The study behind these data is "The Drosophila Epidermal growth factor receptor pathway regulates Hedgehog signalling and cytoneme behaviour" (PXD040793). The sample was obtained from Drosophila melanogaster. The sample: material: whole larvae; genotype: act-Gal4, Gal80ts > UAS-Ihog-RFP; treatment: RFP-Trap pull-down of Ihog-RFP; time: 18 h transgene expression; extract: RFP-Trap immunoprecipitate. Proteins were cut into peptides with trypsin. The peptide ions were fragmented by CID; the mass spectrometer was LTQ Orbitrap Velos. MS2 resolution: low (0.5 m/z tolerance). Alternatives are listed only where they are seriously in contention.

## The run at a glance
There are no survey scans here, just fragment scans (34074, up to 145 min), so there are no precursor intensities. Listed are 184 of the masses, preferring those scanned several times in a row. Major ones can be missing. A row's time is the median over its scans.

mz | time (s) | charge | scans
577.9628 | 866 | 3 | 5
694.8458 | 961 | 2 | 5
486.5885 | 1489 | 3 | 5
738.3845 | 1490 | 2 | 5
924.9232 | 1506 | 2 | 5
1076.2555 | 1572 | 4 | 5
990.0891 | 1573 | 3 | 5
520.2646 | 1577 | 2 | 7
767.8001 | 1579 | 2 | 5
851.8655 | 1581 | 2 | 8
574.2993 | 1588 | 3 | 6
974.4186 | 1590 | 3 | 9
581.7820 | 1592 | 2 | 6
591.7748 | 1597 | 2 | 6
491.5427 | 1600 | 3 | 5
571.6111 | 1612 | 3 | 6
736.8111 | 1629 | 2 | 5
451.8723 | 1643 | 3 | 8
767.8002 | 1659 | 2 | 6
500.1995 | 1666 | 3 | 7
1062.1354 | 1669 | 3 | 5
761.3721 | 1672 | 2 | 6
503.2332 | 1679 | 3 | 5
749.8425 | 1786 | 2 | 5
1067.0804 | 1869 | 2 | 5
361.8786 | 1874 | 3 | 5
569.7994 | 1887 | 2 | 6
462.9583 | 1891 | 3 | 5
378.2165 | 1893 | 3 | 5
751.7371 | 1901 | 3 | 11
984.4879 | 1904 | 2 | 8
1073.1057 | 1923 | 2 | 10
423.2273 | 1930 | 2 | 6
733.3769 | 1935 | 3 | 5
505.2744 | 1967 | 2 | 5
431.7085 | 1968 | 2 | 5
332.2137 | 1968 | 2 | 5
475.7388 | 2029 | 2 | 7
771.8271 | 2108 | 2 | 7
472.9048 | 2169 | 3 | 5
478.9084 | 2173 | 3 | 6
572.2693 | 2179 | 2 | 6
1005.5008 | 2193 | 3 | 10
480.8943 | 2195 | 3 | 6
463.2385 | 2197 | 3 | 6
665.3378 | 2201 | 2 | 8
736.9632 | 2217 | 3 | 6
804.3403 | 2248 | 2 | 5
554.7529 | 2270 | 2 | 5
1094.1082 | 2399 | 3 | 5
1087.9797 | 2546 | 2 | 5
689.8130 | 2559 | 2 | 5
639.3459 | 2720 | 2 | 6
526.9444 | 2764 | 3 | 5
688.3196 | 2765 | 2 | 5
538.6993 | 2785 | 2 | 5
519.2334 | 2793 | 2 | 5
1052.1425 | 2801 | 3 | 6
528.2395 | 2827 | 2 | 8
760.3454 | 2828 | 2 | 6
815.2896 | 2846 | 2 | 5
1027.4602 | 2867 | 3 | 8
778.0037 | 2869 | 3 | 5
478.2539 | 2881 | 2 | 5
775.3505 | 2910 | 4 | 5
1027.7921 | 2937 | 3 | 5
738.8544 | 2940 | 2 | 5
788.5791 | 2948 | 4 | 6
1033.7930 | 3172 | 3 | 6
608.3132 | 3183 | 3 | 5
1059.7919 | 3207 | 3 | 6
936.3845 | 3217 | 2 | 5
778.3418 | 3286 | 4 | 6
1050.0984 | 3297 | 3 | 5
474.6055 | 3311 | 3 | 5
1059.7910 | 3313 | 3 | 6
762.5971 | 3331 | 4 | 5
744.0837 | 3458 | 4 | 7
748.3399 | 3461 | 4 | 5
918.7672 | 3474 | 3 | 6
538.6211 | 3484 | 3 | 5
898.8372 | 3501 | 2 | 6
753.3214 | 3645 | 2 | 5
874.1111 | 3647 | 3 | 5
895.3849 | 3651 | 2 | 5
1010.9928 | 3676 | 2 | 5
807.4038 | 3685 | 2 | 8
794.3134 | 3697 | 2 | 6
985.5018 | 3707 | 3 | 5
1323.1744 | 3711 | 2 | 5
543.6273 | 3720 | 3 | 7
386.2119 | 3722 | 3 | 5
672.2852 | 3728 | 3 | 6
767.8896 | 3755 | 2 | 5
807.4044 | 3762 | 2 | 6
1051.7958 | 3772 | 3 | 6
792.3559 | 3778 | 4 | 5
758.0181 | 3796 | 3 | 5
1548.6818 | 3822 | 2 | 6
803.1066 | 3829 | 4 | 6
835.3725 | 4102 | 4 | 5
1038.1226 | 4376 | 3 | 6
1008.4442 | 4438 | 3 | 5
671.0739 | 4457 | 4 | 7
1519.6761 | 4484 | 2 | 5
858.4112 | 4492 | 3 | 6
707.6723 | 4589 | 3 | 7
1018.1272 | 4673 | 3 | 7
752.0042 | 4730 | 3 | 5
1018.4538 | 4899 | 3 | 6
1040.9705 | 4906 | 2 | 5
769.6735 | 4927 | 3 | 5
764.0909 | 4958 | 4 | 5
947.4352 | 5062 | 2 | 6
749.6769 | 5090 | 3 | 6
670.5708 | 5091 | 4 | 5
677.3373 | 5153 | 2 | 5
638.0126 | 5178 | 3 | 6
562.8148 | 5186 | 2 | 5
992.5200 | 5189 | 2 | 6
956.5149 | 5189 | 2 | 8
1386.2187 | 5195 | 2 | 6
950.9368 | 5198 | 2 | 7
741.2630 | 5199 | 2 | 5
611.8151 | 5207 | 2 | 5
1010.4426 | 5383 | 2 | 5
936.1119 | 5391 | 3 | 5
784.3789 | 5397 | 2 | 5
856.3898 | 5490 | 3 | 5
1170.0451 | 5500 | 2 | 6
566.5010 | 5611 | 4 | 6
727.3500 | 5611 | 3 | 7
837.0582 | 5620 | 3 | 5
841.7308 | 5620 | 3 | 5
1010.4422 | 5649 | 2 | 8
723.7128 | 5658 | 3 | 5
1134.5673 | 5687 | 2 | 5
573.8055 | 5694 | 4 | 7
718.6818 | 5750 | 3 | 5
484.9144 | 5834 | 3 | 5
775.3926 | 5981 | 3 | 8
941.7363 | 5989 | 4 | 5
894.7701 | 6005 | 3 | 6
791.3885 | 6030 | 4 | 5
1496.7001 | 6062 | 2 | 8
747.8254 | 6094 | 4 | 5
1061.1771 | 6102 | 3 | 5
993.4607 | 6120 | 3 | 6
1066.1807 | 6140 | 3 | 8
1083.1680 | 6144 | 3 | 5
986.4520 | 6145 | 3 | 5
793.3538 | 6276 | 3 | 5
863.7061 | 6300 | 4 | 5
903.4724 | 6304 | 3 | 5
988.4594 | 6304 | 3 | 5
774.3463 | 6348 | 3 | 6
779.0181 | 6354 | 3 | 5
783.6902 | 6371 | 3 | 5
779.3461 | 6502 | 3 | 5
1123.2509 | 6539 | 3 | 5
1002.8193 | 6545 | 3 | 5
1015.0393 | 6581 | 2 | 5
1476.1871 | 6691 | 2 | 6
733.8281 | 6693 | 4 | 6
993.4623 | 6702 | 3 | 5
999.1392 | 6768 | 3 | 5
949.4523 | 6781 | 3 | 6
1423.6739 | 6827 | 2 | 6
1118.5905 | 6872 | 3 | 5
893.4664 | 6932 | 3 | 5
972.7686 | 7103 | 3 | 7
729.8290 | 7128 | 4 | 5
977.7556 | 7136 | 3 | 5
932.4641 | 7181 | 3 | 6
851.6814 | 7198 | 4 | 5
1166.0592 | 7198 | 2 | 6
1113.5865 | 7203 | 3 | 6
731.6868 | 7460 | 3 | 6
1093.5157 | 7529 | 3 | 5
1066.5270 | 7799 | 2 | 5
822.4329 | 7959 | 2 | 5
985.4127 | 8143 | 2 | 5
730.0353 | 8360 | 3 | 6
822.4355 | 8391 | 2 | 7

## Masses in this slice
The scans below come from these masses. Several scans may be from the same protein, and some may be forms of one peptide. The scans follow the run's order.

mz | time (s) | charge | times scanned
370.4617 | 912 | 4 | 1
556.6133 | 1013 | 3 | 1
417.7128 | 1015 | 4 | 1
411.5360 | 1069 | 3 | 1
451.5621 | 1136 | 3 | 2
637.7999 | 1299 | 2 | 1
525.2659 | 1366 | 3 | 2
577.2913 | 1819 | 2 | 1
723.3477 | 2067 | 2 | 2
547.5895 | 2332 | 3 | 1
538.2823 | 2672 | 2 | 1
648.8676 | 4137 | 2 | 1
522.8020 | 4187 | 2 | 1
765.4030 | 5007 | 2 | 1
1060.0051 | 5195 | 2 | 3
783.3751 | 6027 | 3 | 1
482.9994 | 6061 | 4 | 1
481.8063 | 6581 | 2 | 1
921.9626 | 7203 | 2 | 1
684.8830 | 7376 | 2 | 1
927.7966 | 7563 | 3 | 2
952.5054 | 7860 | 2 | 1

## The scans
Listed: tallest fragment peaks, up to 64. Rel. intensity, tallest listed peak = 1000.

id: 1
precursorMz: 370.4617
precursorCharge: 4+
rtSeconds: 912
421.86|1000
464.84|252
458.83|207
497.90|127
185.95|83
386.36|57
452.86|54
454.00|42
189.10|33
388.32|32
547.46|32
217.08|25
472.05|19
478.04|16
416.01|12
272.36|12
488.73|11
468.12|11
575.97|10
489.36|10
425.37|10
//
Marked peaks: 421.86 y12 3+, 464.84 y13 3+, 458.83 y13-H2O 3+, 497.90 b9 2+, 386.36 y4, 189.10 a2, 388.32 y11 3+, 547.46 b10 2+, 217.08 b2
Likeliest peptide: SETVRPRPAVGGPR (confidence 99%)
Protein: Small ribosomal subunit protein eS10B (RpS10b, Q9VWG3)

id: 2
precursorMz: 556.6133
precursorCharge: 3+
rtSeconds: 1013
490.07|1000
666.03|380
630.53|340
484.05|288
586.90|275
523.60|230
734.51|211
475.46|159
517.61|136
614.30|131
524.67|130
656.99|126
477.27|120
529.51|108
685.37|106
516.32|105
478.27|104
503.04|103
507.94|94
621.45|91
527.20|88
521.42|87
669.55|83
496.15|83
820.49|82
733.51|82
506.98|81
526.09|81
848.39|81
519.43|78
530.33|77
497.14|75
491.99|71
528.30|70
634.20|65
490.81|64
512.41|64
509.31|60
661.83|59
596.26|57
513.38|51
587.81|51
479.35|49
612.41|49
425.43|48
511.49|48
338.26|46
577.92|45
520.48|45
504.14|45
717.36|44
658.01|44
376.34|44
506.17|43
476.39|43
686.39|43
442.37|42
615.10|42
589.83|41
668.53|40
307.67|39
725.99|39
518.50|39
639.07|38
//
Marked peaks: 490.07 y14 3+, 666.03 y13 2+, 630.53 y12 2+, 586.90 y11 2+, 734.51 y14 2+, 614.30 y5, 656.99 y13-H2O 2+, 477.27 y4, 685.37 y6, 503.04 y9 2+, 621.45 y12-H2O 2+, 496.15 b5, 820.49 b9, 848.39 y7, 338.26 b3, 376.34 y3, 686.39 y6 isotope, 615.10 y5 isotope
Likeliest peptide: VTHASPAGVYAHTSNR (confidence 99%)
Protein: alkaline phosphatase (Alp1, M9PD70)

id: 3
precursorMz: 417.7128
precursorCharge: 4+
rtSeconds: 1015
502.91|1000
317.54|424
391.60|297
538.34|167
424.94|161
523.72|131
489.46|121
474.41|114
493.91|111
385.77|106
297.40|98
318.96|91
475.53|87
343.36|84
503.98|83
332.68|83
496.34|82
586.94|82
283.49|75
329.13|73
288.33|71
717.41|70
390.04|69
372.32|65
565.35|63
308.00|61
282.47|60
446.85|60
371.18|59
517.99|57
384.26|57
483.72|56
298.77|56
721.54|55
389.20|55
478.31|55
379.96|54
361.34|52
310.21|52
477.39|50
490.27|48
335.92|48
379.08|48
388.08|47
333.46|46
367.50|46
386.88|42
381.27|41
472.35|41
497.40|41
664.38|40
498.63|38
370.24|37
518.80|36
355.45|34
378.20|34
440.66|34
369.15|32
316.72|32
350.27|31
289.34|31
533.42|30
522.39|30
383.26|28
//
The same neutral mass as scan 2, in a different charge state and at about the same time. Shared peaks include that scan's b5, y9 2+ and y11 2+.
Marked peaks: 502.91 y9 2+, 538.34 y10 2+, 424.94 y7 2+, 523.72 y15 3+, 474.41 y8 2+, 493.91 y9-H2O 2+, 297.40 b6 2+, 343.36 y6 2+, 332.68 b7 2+, 496.34 b5, 586.94 y11 2+, 664.38 b7
Likeliest peptide: VTHASPAGVYAHTSNR (confidence 99%)
Protein: alkaline phosphatase (Alp1, M9PD70)

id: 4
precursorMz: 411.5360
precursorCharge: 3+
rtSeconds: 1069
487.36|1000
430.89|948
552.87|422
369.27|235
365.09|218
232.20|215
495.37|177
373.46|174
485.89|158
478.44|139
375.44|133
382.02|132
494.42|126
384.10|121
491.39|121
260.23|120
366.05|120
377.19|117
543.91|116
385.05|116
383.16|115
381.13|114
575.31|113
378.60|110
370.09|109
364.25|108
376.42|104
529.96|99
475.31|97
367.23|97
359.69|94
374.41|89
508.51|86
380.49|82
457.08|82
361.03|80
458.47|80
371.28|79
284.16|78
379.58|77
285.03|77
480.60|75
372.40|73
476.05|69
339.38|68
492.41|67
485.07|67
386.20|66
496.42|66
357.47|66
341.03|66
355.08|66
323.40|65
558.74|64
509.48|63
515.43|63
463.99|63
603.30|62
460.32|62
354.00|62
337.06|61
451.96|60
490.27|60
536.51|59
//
Marked peaks: 487.36 y8 2+, 430.89 y7 2+, 232.20 y2, 260.23 b2, 529.96 b9 2+, 475.31 y4, 603.30 y5
Likeliest peptide: C[Carbamidomethyl]VIPC[Carbamidomethyl]KNEGR (confidence 98%)
Protein: Protein shifted (shf, Q9W3W5)

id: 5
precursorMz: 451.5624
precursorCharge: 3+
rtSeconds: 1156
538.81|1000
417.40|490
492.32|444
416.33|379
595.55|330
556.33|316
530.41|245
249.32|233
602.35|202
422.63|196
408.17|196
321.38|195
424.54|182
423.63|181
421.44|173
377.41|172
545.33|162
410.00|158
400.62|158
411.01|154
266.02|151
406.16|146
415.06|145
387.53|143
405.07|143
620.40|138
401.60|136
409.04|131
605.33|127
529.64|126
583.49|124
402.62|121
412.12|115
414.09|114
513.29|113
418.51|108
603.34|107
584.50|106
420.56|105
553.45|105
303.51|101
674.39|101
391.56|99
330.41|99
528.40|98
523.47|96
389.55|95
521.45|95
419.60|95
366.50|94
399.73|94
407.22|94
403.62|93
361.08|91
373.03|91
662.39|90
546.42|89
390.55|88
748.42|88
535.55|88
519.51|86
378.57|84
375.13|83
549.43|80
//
Marked peaks: 538.81 y10 2+, 417.40 y8 2+, 492.32 y4, 595.55 y11 2+, 377.41 y3 or a3, 605.33 y5, 662.39 y6, 748.42 b7
Likeliest peptide: YIKDNGGIDTEK (confidence 99%)
Protein: Cathepsin L1 (CtsL1, Q95029)

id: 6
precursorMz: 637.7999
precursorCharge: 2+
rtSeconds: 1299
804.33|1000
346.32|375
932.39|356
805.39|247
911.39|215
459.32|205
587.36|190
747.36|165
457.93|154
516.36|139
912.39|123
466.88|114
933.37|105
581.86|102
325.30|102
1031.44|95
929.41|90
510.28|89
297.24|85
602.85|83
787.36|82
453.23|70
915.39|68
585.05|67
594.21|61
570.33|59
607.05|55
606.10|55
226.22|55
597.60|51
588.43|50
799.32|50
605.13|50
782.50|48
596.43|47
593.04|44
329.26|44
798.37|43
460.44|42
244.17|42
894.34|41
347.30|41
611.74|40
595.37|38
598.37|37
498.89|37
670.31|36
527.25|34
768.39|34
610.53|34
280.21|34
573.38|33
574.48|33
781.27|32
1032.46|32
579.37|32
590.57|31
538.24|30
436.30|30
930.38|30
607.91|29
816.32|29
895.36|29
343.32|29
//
Marked peaks: 804.33 y7, 346.32 y3, 932.39 y8, 805.39 y7 isotope, 911.39 b8-H2O, 459.32 y4, 587.36 y5, 747.36 y6, 516.36 y9 2+, 466.88 y8 2+, 933.37 y8 isotope, 325.30 b3-H2O, 1031.44 y9, 929.41 b8, 510.28 b5-H2O, 787.36 y7-NH3, 453.23 b4-H2O, 915.39 y8-NH3, 570.33 y5-NH3, 226.22 b2-H2O, 588.43 y5 isotope, 799.32 b7-NH3, 798.37 b7-H2O, 460.44 y4 isotope, 244.17 b2, 670.31 b6-H2O, 573.38 y10 2+, 1032.46 y9 isotope, 930.38 b8 isotope, 816.32 b7
Likeliest peptide: ENVQGC[Carbamidomethyl]QIGNR (confidence 99%)
Protein: LD42267p (Dmel\CG10211, Q9VJ80)

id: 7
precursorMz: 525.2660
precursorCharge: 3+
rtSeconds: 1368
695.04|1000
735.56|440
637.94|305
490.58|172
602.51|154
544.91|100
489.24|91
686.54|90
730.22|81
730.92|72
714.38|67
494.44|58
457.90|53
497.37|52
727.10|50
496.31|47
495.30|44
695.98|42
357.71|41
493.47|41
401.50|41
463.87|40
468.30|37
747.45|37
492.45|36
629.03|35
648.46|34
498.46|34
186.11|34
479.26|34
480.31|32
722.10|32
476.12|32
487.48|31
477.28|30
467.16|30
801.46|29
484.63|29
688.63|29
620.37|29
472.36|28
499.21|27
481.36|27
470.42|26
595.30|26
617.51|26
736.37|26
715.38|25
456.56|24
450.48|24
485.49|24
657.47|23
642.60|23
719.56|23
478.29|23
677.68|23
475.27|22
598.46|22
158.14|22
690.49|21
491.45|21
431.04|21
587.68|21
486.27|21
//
Marked peaks: 695.04 y13 2+, 637.94 y12 2+, 602.51 y11 2+, 544.91 y10 2+, 730.22 y14 2+, 186.11 b2, 801.46 y7, 617.51 y5, 158.14 a2
Likeliest peptide: NANADSSLSPDQVKK (confidence 99%)
Protein: Syndapin, isoform C (Synd, A0A0B4KH28)

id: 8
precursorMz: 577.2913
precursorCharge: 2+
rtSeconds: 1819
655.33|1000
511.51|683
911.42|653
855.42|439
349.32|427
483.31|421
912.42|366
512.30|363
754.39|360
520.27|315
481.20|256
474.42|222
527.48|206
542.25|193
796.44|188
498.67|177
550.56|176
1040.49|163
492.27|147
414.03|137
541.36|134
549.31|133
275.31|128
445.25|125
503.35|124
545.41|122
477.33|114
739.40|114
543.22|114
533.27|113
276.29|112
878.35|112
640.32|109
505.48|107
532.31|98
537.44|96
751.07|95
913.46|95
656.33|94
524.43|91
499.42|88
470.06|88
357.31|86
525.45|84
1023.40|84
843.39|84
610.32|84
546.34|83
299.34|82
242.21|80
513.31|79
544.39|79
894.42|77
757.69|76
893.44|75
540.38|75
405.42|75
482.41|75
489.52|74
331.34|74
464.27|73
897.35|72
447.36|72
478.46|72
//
Marked peaks: 655.33 y5, 855.42 y7, 754.39 y6, 481.20 b5-H2O, 1040.49 y9, 492.27 y8 2+, 878.35 b8, 656.33 y5 isotope, 499.42 b5, 299.34 b3, 405.42 y3
Likeliest peptide: LGQTVSYEEK (confidence 99%)
Protein: SD06390p (CG5853, Q960D7)

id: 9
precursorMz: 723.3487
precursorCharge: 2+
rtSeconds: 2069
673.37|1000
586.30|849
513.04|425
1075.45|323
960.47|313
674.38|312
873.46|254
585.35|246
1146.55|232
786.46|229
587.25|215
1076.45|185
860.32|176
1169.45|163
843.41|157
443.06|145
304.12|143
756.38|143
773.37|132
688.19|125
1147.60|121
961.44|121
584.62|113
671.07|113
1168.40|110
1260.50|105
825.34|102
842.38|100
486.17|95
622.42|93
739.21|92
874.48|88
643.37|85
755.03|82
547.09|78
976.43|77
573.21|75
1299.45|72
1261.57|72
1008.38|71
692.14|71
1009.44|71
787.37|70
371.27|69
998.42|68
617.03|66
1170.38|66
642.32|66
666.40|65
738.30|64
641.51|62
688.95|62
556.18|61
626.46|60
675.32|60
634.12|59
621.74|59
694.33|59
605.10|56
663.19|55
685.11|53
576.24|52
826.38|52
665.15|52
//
Marked peaks: 673.37 y6, 586.30 y5, 1075.45 y10, 960.47 y9, 674.38 y6 isotope, 873.46 y8, 1146.55 y11, 786.46 y7, 587.25 y5 isotope, 1076.45 y10 isotope, 860.32 b9, 843.41 b9-NH3, 756.38 b8-NH3, 773.37 b8, 1147.60 y11 isotope, 961.44 y9 isotope, 1260.50 y12, 842.38 b9-H2O, 486.17 b5, 874.48 y8 isotope, 573.21 b6, 1299.45 b13, 1261.57 y12 isotope, 787.37 y7 isotope, 371.27 b4, 642.32 b7-H2O, 666.40 y13 2+, 556.18 b6-NH3, 621.74 y12-H2O 2+
Likeliest peptide: NANADSSLSPDQVK (confidence 99%)
Protein: Syndapin, isoform C (Synd, A0A0B4KH28)

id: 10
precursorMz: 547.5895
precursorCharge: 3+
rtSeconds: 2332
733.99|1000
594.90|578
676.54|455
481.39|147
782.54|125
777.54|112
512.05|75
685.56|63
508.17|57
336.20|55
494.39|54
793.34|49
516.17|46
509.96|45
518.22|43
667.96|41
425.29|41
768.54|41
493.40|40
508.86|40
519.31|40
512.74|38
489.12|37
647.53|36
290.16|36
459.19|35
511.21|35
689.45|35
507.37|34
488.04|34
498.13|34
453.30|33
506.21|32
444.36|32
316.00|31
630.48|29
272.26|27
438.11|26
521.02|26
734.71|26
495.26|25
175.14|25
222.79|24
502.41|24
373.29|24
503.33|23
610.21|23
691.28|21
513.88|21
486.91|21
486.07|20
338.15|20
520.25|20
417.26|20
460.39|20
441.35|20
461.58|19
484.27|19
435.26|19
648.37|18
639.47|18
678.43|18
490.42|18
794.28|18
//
Marked peaks: 733.99 y12 2+ or b13 2+, 594.90 y10 2+, 676.54 y11 2+, 481.39 y8 2+, 777.54 y13 2+, 290.16 b3, 453.30 b4, 444.36 y3, 630.48 y5
Likeliest peptide: SSDYVQSEDADIRR (confidence 99%)
Protein: Angiotensin-converting enzyme-related protein (Acer, Q9VLJ6)

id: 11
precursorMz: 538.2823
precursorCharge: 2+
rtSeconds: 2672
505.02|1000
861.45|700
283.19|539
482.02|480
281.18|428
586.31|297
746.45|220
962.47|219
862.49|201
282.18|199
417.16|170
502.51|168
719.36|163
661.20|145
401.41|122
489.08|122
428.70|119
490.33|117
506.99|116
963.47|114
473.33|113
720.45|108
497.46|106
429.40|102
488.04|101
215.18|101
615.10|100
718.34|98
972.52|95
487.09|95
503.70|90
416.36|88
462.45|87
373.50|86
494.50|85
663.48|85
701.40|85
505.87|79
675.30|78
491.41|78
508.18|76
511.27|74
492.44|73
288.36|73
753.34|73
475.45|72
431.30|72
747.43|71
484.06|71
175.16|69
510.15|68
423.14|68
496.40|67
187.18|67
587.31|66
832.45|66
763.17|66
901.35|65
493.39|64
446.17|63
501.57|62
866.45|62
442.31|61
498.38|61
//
Marked peaks: 861.45 y7, 482.02 y8 2+, 586.31 y5, 746.45 y6, 962.47 y8, 862.49 y7 isotope, 401.41 y3, 963.47 y8 isotope, 215.18 b2, 675.30 b6, 288.36 y2, 431.30 y7 2+, 747.43 y6 isotope, 175.16 y1, 187.18 a2, 587.31 y5 isotope, 901.35 b8
Likeliest peptide: ITDC[Carbamidomethyl]GQLIR (confidence 99%)
Protein: LD42267p (Dmel\CG10211, Q9VJ80)

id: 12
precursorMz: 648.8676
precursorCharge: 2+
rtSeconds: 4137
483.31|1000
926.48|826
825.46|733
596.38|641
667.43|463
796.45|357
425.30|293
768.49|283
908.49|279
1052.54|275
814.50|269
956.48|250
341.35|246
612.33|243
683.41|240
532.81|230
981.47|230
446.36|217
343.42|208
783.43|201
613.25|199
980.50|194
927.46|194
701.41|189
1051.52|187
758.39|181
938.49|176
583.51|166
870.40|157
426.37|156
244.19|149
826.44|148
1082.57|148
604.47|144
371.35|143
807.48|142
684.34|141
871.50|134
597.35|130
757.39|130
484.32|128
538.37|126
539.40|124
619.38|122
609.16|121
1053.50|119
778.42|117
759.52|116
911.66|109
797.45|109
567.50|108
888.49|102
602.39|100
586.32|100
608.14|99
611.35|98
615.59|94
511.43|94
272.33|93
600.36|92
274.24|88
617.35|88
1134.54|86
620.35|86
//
Marked peaks: 483.31 y4, 926.48 y9, 825.46 y8, 596.38 y5, 667.43 y6, 796.45 b9-H2O, 768.49 y7, 908.49 y9-H2O, 814.50 b9, 612.33 b7-H2O, 683.41 b8-H2O, 927.46 y9 isotope, 701.41 b8, 244.19 a3, 826.44 y8 isotope, 1082.57 y11, 371.35 b4, 807.48 y8-H2O, 684.34 b8-H2O isotope, 597.35 y5 isotope, 484.32 y4 isotope, 911.66 b10, 797.45 b9-H2O isotope, 602.39 a7, 272.33 y2 or b3
Likeliest peptide: LTGVTGTALPNPR (confidence 99%)
Protein: LD42267p (Dmel\CG10211, Q9VJ80)

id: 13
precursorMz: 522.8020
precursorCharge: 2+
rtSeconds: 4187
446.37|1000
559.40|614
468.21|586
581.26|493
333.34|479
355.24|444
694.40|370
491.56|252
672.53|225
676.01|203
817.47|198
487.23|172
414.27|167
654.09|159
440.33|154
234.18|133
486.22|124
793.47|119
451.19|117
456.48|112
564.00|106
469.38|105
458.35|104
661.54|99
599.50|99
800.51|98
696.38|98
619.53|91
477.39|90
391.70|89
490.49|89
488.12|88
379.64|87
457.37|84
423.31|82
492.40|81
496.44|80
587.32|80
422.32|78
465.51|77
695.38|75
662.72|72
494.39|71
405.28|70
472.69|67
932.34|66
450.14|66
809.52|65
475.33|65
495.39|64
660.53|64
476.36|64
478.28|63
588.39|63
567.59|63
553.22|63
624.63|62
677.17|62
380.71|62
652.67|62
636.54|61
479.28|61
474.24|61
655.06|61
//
Marked peaks: 446.37 y4, 559.40 y5, 468.21 b4-H2O, 581.26 b5-H2O, 333.34 y3, 355.24 b3-H2O, 694.40 b6-H2O, 672.53 y6, 234.18 y2, 486.22 b4, 793.47 b7-H2O, 469.38 b4-H2O isotope, 599.50 b5, 800.51 y7
Likeliest peptide: EDQLLIVSK (confidence 99%)
Protein: Enoyl-[acyl-carrier-protein] reductase, mitochondrial (Mecr, Q9V6U9)

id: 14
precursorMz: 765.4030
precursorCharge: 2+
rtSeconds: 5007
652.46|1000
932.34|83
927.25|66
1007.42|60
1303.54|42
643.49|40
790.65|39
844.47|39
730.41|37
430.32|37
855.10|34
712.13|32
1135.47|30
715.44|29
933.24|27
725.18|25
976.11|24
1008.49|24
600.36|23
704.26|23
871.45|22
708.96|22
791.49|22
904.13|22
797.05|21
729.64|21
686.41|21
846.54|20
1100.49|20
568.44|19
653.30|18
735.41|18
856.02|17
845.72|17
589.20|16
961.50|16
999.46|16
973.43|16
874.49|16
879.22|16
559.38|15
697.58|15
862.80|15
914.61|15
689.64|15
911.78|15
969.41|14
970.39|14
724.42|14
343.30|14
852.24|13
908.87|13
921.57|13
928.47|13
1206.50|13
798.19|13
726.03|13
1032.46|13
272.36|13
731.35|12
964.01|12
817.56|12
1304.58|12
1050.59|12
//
Marked peaks: 652.46 y12 2+, 1007.42 y9, 1303.54 y12, 844.47 y8, 430.32 y4, 1135.47 y10, 715.44 y7, 1008.49 y9 isotope, 600.36 y6, 708.96 y13 2+, 686.41 b6, 1304.58 y12 isotope
Likeliest peptide: LLPAQYEDGISAPR (confidence 99%)
Protein: LD42267p (Dmel\CG10211, Q9VJ80)

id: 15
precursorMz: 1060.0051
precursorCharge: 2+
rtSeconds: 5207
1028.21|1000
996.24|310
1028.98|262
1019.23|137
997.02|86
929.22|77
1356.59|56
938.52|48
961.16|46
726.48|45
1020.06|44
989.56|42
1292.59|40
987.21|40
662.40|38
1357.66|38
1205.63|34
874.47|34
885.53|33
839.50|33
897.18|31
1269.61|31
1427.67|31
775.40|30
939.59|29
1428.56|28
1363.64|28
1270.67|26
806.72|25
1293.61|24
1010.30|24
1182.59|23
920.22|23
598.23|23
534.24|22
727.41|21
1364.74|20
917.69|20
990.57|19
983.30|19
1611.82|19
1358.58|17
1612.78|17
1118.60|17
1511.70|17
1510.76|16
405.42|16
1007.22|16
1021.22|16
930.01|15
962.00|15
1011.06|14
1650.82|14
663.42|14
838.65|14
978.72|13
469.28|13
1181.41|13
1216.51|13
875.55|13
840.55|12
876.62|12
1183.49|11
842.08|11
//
Marked peaks: no assignments
Likeliest peptide: unidentified

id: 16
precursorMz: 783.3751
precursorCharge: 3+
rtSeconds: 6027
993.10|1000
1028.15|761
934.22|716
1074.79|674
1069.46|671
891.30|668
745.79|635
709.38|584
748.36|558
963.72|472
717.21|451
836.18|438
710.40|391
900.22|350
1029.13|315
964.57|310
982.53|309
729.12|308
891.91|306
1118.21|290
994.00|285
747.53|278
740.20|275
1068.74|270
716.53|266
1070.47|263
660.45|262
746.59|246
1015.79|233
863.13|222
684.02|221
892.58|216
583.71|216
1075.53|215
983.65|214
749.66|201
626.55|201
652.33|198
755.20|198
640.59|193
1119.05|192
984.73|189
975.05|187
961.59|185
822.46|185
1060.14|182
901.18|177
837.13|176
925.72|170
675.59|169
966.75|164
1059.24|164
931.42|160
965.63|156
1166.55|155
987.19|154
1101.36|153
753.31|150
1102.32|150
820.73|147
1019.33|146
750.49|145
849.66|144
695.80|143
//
Marked peaks: 993.10 y17 2+, 1028.15 b18 2+, 1074.79 y18 2+, 1069.46 y10, 745.79 y19 3+, 709.38 y7, 963.72 b17 2+, 836.18 y15 2+, 900.22 y16 2+, 982.53 y9, 729.12 y13 2+, 1118.21 y19 2+, 1070.47 y10 isotope, 660.45 y12 2+ or b5-H2O, 684.02 b11 2+, 892.58 b7, 983.65 y9 isotope, 652.33 y6, 640.59 b10 2+, 822.46 y8, 1166.55 b9, 820.73 b13 2+
Likeliest peptide: LSYWQLTHHLSC[Carbamidomethyl]LGGGDEFK (confidence 99%)
Protein: Calcium-transporting ATPase sarcoplasmic/endoplasmic reticulum type (SERCA, P22700)

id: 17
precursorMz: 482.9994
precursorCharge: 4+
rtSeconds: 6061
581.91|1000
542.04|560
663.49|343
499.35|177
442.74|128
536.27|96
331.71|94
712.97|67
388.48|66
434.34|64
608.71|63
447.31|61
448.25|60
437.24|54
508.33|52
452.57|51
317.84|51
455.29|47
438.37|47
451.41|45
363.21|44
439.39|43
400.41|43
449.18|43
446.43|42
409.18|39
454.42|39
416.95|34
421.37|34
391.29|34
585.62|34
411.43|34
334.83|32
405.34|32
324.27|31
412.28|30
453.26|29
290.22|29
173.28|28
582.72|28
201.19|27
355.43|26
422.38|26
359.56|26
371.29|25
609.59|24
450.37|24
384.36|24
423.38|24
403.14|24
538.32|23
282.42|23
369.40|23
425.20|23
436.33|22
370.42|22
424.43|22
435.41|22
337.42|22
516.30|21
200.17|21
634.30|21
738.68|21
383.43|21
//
Marked peaks: no assignments
Likeliest peptide: unassigned

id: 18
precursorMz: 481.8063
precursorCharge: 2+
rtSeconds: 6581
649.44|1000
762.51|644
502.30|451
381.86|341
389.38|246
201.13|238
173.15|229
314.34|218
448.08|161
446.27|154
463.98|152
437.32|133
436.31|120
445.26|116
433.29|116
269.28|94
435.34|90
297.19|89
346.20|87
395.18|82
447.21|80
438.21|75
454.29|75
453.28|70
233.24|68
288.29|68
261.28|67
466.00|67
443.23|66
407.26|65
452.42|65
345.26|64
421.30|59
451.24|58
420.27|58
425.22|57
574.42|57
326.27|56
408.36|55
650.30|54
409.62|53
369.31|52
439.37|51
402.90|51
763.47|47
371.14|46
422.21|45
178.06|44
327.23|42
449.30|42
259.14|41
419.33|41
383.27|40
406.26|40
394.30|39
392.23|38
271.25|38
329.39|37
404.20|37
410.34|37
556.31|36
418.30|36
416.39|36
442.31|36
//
Marked peaks: 649.44 y5, 762.51 y6, 502.30 y4, 381.86 y6 2+, 389.38 y3, 201.13 b2, 173.15 a2, 314.34 b3, 433.29 a4, 297.19 b3-NH3, 288.29 y2, 443.23 b4-H2O, 574.42 b5, 650.30 y5 isotope, 763.47 y6 isotope, 556.31 b5-H2O
Likeliest peptide: SLIFITLR (confidence 95%)
Protein: Asparagine--tRNA ligase, cytoplasmic (AsnRS, Q9V434)

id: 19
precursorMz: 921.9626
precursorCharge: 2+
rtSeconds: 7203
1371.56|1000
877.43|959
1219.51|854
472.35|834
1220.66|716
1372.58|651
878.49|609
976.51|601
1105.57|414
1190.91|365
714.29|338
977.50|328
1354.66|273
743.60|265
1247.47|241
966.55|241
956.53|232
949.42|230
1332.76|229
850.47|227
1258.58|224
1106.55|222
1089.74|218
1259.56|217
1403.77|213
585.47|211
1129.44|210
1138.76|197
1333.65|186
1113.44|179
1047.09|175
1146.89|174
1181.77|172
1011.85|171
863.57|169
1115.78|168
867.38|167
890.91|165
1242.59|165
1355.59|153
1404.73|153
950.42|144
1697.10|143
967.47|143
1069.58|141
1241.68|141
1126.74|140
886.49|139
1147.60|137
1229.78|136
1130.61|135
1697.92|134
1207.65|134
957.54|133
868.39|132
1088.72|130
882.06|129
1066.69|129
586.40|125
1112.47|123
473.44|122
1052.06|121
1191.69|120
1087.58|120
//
Marked peaks: 1371.56 b11, 877.43 y7, 1219.51 y10, 472.35 y4, 1220.66 y10 isotope, 1372.58 b11 isotope, 878.49 y7 isotope, 976.51 y8, 1105.57 y9, 714.29 y6, 977.50 y8 isotope, 1354.66 b11-NH3, 966.55 b8, 949.42 b8-NH3, 1332.76 y11, 850.47 b7-NH3, 1258.58 b10, 1106.55 y9 isotope, 1259.56 b10 isotope, 1403.77 y12, 585.47 y5, 1129.44 b9, 1333.65 y11 isotope, 867.38 b7, 1355.59 b11-NH3 isotope, 1404.73 y12 isotope, 950.42 b8-NH3 isotope, 967.47 b8 isotope, 1130.61 b9 isotope, 1112.47 b9-NH3, 473.44 y4 isotope, 1087.58 y9-H2O
Likeliest peptide: YFEALNEVYELPEVK (confidence 99%)
Protein: Uncharacterized protein, isoform F (Dmel\CG9449, B7Z080)

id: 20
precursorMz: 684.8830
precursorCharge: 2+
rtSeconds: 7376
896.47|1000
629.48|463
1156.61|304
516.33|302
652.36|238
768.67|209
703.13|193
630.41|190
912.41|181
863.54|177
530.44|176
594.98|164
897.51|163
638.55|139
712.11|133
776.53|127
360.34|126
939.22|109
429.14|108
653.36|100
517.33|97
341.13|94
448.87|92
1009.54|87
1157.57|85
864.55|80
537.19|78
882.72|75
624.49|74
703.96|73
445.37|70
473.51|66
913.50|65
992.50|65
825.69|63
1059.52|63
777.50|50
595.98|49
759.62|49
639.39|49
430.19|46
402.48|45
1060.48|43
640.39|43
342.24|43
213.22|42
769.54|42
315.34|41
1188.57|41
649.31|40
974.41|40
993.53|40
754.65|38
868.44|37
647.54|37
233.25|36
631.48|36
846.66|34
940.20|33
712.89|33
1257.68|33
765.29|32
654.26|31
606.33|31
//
Marked peaks: 896.47 y8, 1156.61 y10, 652.36 y6, 897.51 y8 isotope, 360.34 b3, 653.36 y6 isotope, 448.87 y8 2+, 1009.54 y9, 1157.57 y10 isotope, 445.37 a4, 992.50 y9-NH3, 213.22 b2, 993.53 y9-NH3 isotope
Likeliest peptide: IVFLPFGYAVDK (confidence 90%)
Protein: Angiotensin-converting enzyme-related protein (Acer, Q9VLJ6)

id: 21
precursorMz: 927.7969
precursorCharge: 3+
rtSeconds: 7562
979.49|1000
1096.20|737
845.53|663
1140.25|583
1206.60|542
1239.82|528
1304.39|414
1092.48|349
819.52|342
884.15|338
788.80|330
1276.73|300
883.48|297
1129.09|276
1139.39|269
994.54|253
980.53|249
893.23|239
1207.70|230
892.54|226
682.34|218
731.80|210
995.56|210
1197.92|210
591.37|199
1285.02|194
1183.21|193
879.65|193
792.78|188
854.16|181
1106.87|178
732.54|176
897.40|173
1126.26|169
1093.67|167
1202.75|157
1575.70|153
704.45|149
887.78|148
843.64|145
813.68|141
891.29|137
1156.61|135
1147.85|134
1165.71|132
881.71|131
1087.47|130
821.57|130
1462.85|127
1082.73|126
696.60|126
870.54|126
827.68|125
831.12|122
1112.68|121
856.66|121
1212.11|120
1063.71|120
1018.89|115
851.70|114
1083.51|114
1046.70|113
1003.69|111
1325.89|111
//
Marked peaks: 979.49 y8, 1096.20 b19 2+, 845.53 b15 2+, 1206.60 y10, 1239.82 b22 2+, 1304.39 b23 2+, 1092.48 y9, 819.52 y7, 788.80 b14 2+, 980.53 y8 isotope, 893.23 b16-H2O 2+, 1207.70 y10 isotope, 731.80 b13 2+, 591.37 y5, 1285.02 y22 2+, 1183.21 b21 2+, 1093.67 y9 isotope, 704.45 y6, 1156.61 y20 2+, 1462.85 b13, 696.60 b12 2+, 1063.71 y18 2+
Likeliest peptide: VIEQADLEHLDQALNIC[Carbamidomethyl]DLSSLER (confidence 99%)
Protein: Ornithine decarboxylase 2 (Odc2, P40808)

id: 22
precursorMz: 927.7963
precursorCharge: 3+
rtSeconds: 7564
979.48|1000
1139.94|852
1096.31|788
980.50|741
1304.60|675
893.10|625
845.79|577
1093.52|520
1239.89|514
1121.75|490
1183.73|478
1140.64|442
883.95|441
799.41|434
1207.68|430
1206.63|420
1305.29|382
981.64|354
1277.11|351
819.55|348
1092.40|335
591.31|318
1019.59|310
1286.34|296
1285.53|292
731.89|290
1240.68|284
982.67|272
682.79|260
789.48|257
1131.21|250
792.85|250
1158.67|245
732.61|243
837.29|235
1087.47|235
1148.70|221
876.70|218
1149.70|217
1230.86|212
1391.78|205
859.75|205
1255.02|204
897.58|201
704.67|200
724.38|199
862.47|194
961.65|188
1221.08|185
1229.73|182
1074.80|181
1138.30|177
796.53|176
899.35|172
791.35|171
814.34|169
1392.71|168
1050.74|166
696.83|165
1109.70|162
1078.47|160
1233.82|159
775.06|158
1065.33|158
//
Same precursor as scan 21 and at about the same time. The peaks in common include that scan's b15 2+, b19 2+, b22 2+, b23 2+, y5, y7, y8 and y10.
Marked peaks: 979.48 y8, 1139.94 b20 2+, 1096.31 b19 2+, 980.50 y8 isotope, 1304.60 b23 2+, 893.10 b16-H2O 2+, 845.79 b15 2+, 1239.89 b22 2+, 1206.63 y10, 819.55 y7, 591.31 y5, 731.89 b13 2+, 1148.70 b10, 1230.86 b22-H2O 2+, 1391.78 b12, 1221.08 y21 2+, 814.34 y21 3+, 1392.71 b12 isotope, 696.83 b12 2+
Likeliest peptide: VIEQADLEHLDQALNIC[Carbamidomethyl]DLSSLER (confidence 99%)
Protein: Ornithine decarboxylase 2 (Odc2, P40808)

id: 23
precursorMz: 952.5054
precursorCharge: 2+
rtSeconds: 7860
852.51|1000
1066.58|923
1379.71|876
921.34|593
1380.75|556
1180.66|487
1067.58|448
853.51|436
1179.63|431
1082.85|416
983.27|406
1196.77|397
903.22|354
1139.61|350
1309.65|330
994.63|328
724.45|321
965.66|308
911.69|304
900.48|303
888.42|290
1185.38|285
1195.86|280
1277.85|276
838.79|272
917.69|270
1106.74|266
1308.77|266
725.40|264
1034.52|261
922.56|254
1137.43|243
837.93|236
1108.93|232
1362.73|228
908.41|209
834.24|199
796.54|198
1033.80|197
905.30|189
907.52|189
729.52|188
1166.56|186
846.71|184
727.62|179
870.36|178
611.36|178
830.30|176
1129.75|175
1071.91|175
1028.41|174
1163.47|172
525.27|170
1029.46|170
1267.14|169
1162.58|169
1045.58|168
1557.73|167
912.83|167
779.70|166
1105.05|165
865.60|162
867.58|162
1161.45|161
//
Marked peaks: 852.51 y8, 1066.58 y10, 1379.71 y13, 1380.75 y13 isotope, 1180.66 b12, 1067.58 y10 isotope, 853.51 y8 isotope, 1179.63 y11, 724.45 y6, 965.66 y9, 1308.77 y12, 1034.52 b10-H2O, 1362.73 y13-NH3, 611.36 y5, 525.27 b5, 1162.58 b12-H2O or y11-NH3
Likeliest peptide: PADQLAELTLGAIFTSEK (confidence 90%)
Protein: Asparagine--tRNA ligase, cytoplasmic (AsnRS, Q9V434)

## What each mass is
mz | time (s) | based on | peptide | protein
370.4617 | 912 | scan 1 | SETVRPRPAVGGPR | RpS10b
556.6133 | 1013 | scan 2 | VTHASPAGVYAHTSNR | Alp1
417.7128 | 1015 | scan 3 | VTHASPAGVYAHTSNR | Alp1
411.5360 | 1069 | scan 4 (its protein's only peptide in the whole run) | C[Carbamidomethyl]VIPC[Carbamidomethyl]KNEGR | shf (rests on one peptide)
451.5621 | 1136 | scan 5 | YIKDNGGIDTEK | CtsL1
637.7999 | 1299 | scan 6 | ENVQGC[Carbamidomethyl]QIGNR | LD42267p (Q9VJ80)
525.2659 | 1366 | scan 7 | NANADSSLSPDQVKK | Synd
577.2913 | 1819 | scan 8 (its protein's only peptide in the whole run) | LGQTVSYEEK | SD06390p (Q960D7) (rests on one peptide)
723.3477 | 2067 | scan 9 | NANADSSLSPDQVK | Synd
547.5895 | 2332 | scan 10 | SSDYVQSEDADIRR | Acer
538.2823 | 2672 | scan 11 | ITDC[Carbamidomethyl]GQLIR | LD42267p (Q9VJ80)
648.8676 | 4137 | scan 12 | LTGVTGTALPNPR | LD42267p (Q9VJ80)
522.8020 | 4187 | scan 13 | EDQLLIVSK | Mecr
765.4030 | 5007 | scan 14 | LLPAQYEDGISAPR | LD42267p (Q9VJ80)
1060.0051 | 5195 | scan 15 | unknown | -
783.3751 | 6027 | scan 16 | LSYWQLTHHLSC[Carbamidomethyl]LGGGDEFK | SERCA
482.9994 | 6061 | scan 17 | unknown | -
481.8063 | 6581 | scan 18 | SLIFITLR | AsnRS
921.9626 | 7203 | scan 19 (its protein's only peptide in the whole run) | YFEALNEVYELPEVK | Uncharacterized protein, isoform F (B7Z080) (rests on one peptide)
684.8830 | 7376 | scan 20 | IVFLPFGYAVDK | Acer
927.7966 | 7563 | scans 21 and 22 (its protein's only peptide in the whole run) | VIEQADLEHLDQALNIC[Carbamidomethyl]DLSSLER | Odc2 (rests on one peptide)
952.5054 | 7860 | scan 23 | PADQLAELTLGAIFTSEK | AsnRS

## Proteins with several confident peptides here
- Scans 6, 11, 12 and 14: 4 peptides of LD42267p (Dmel\CG10211, Q9VJ80). These scans cover residues 744-770, 1283-1293 and 1323-1331 of its 1394 residues.
- Scans 7 and 9: 2 peptides of Syndapin, isoform C (Synd, A0A0B4KH28). These scans cover residues 173-187 of its 495 residues.
- Scans 10 and 20: 2 peptides of Angiotensin-converting enzyme-related protein (Acer, Q9VLJ6). These scans cover residues 91-104 and 447-458 of its 630 residues.
- Scans 18 and 23: 2 peptides of Asparagine--tRNA ligase, cytoplasmic (AsnRS, Q9V434). These scans cover residues 2-19 and 153-160 of its 558 residues.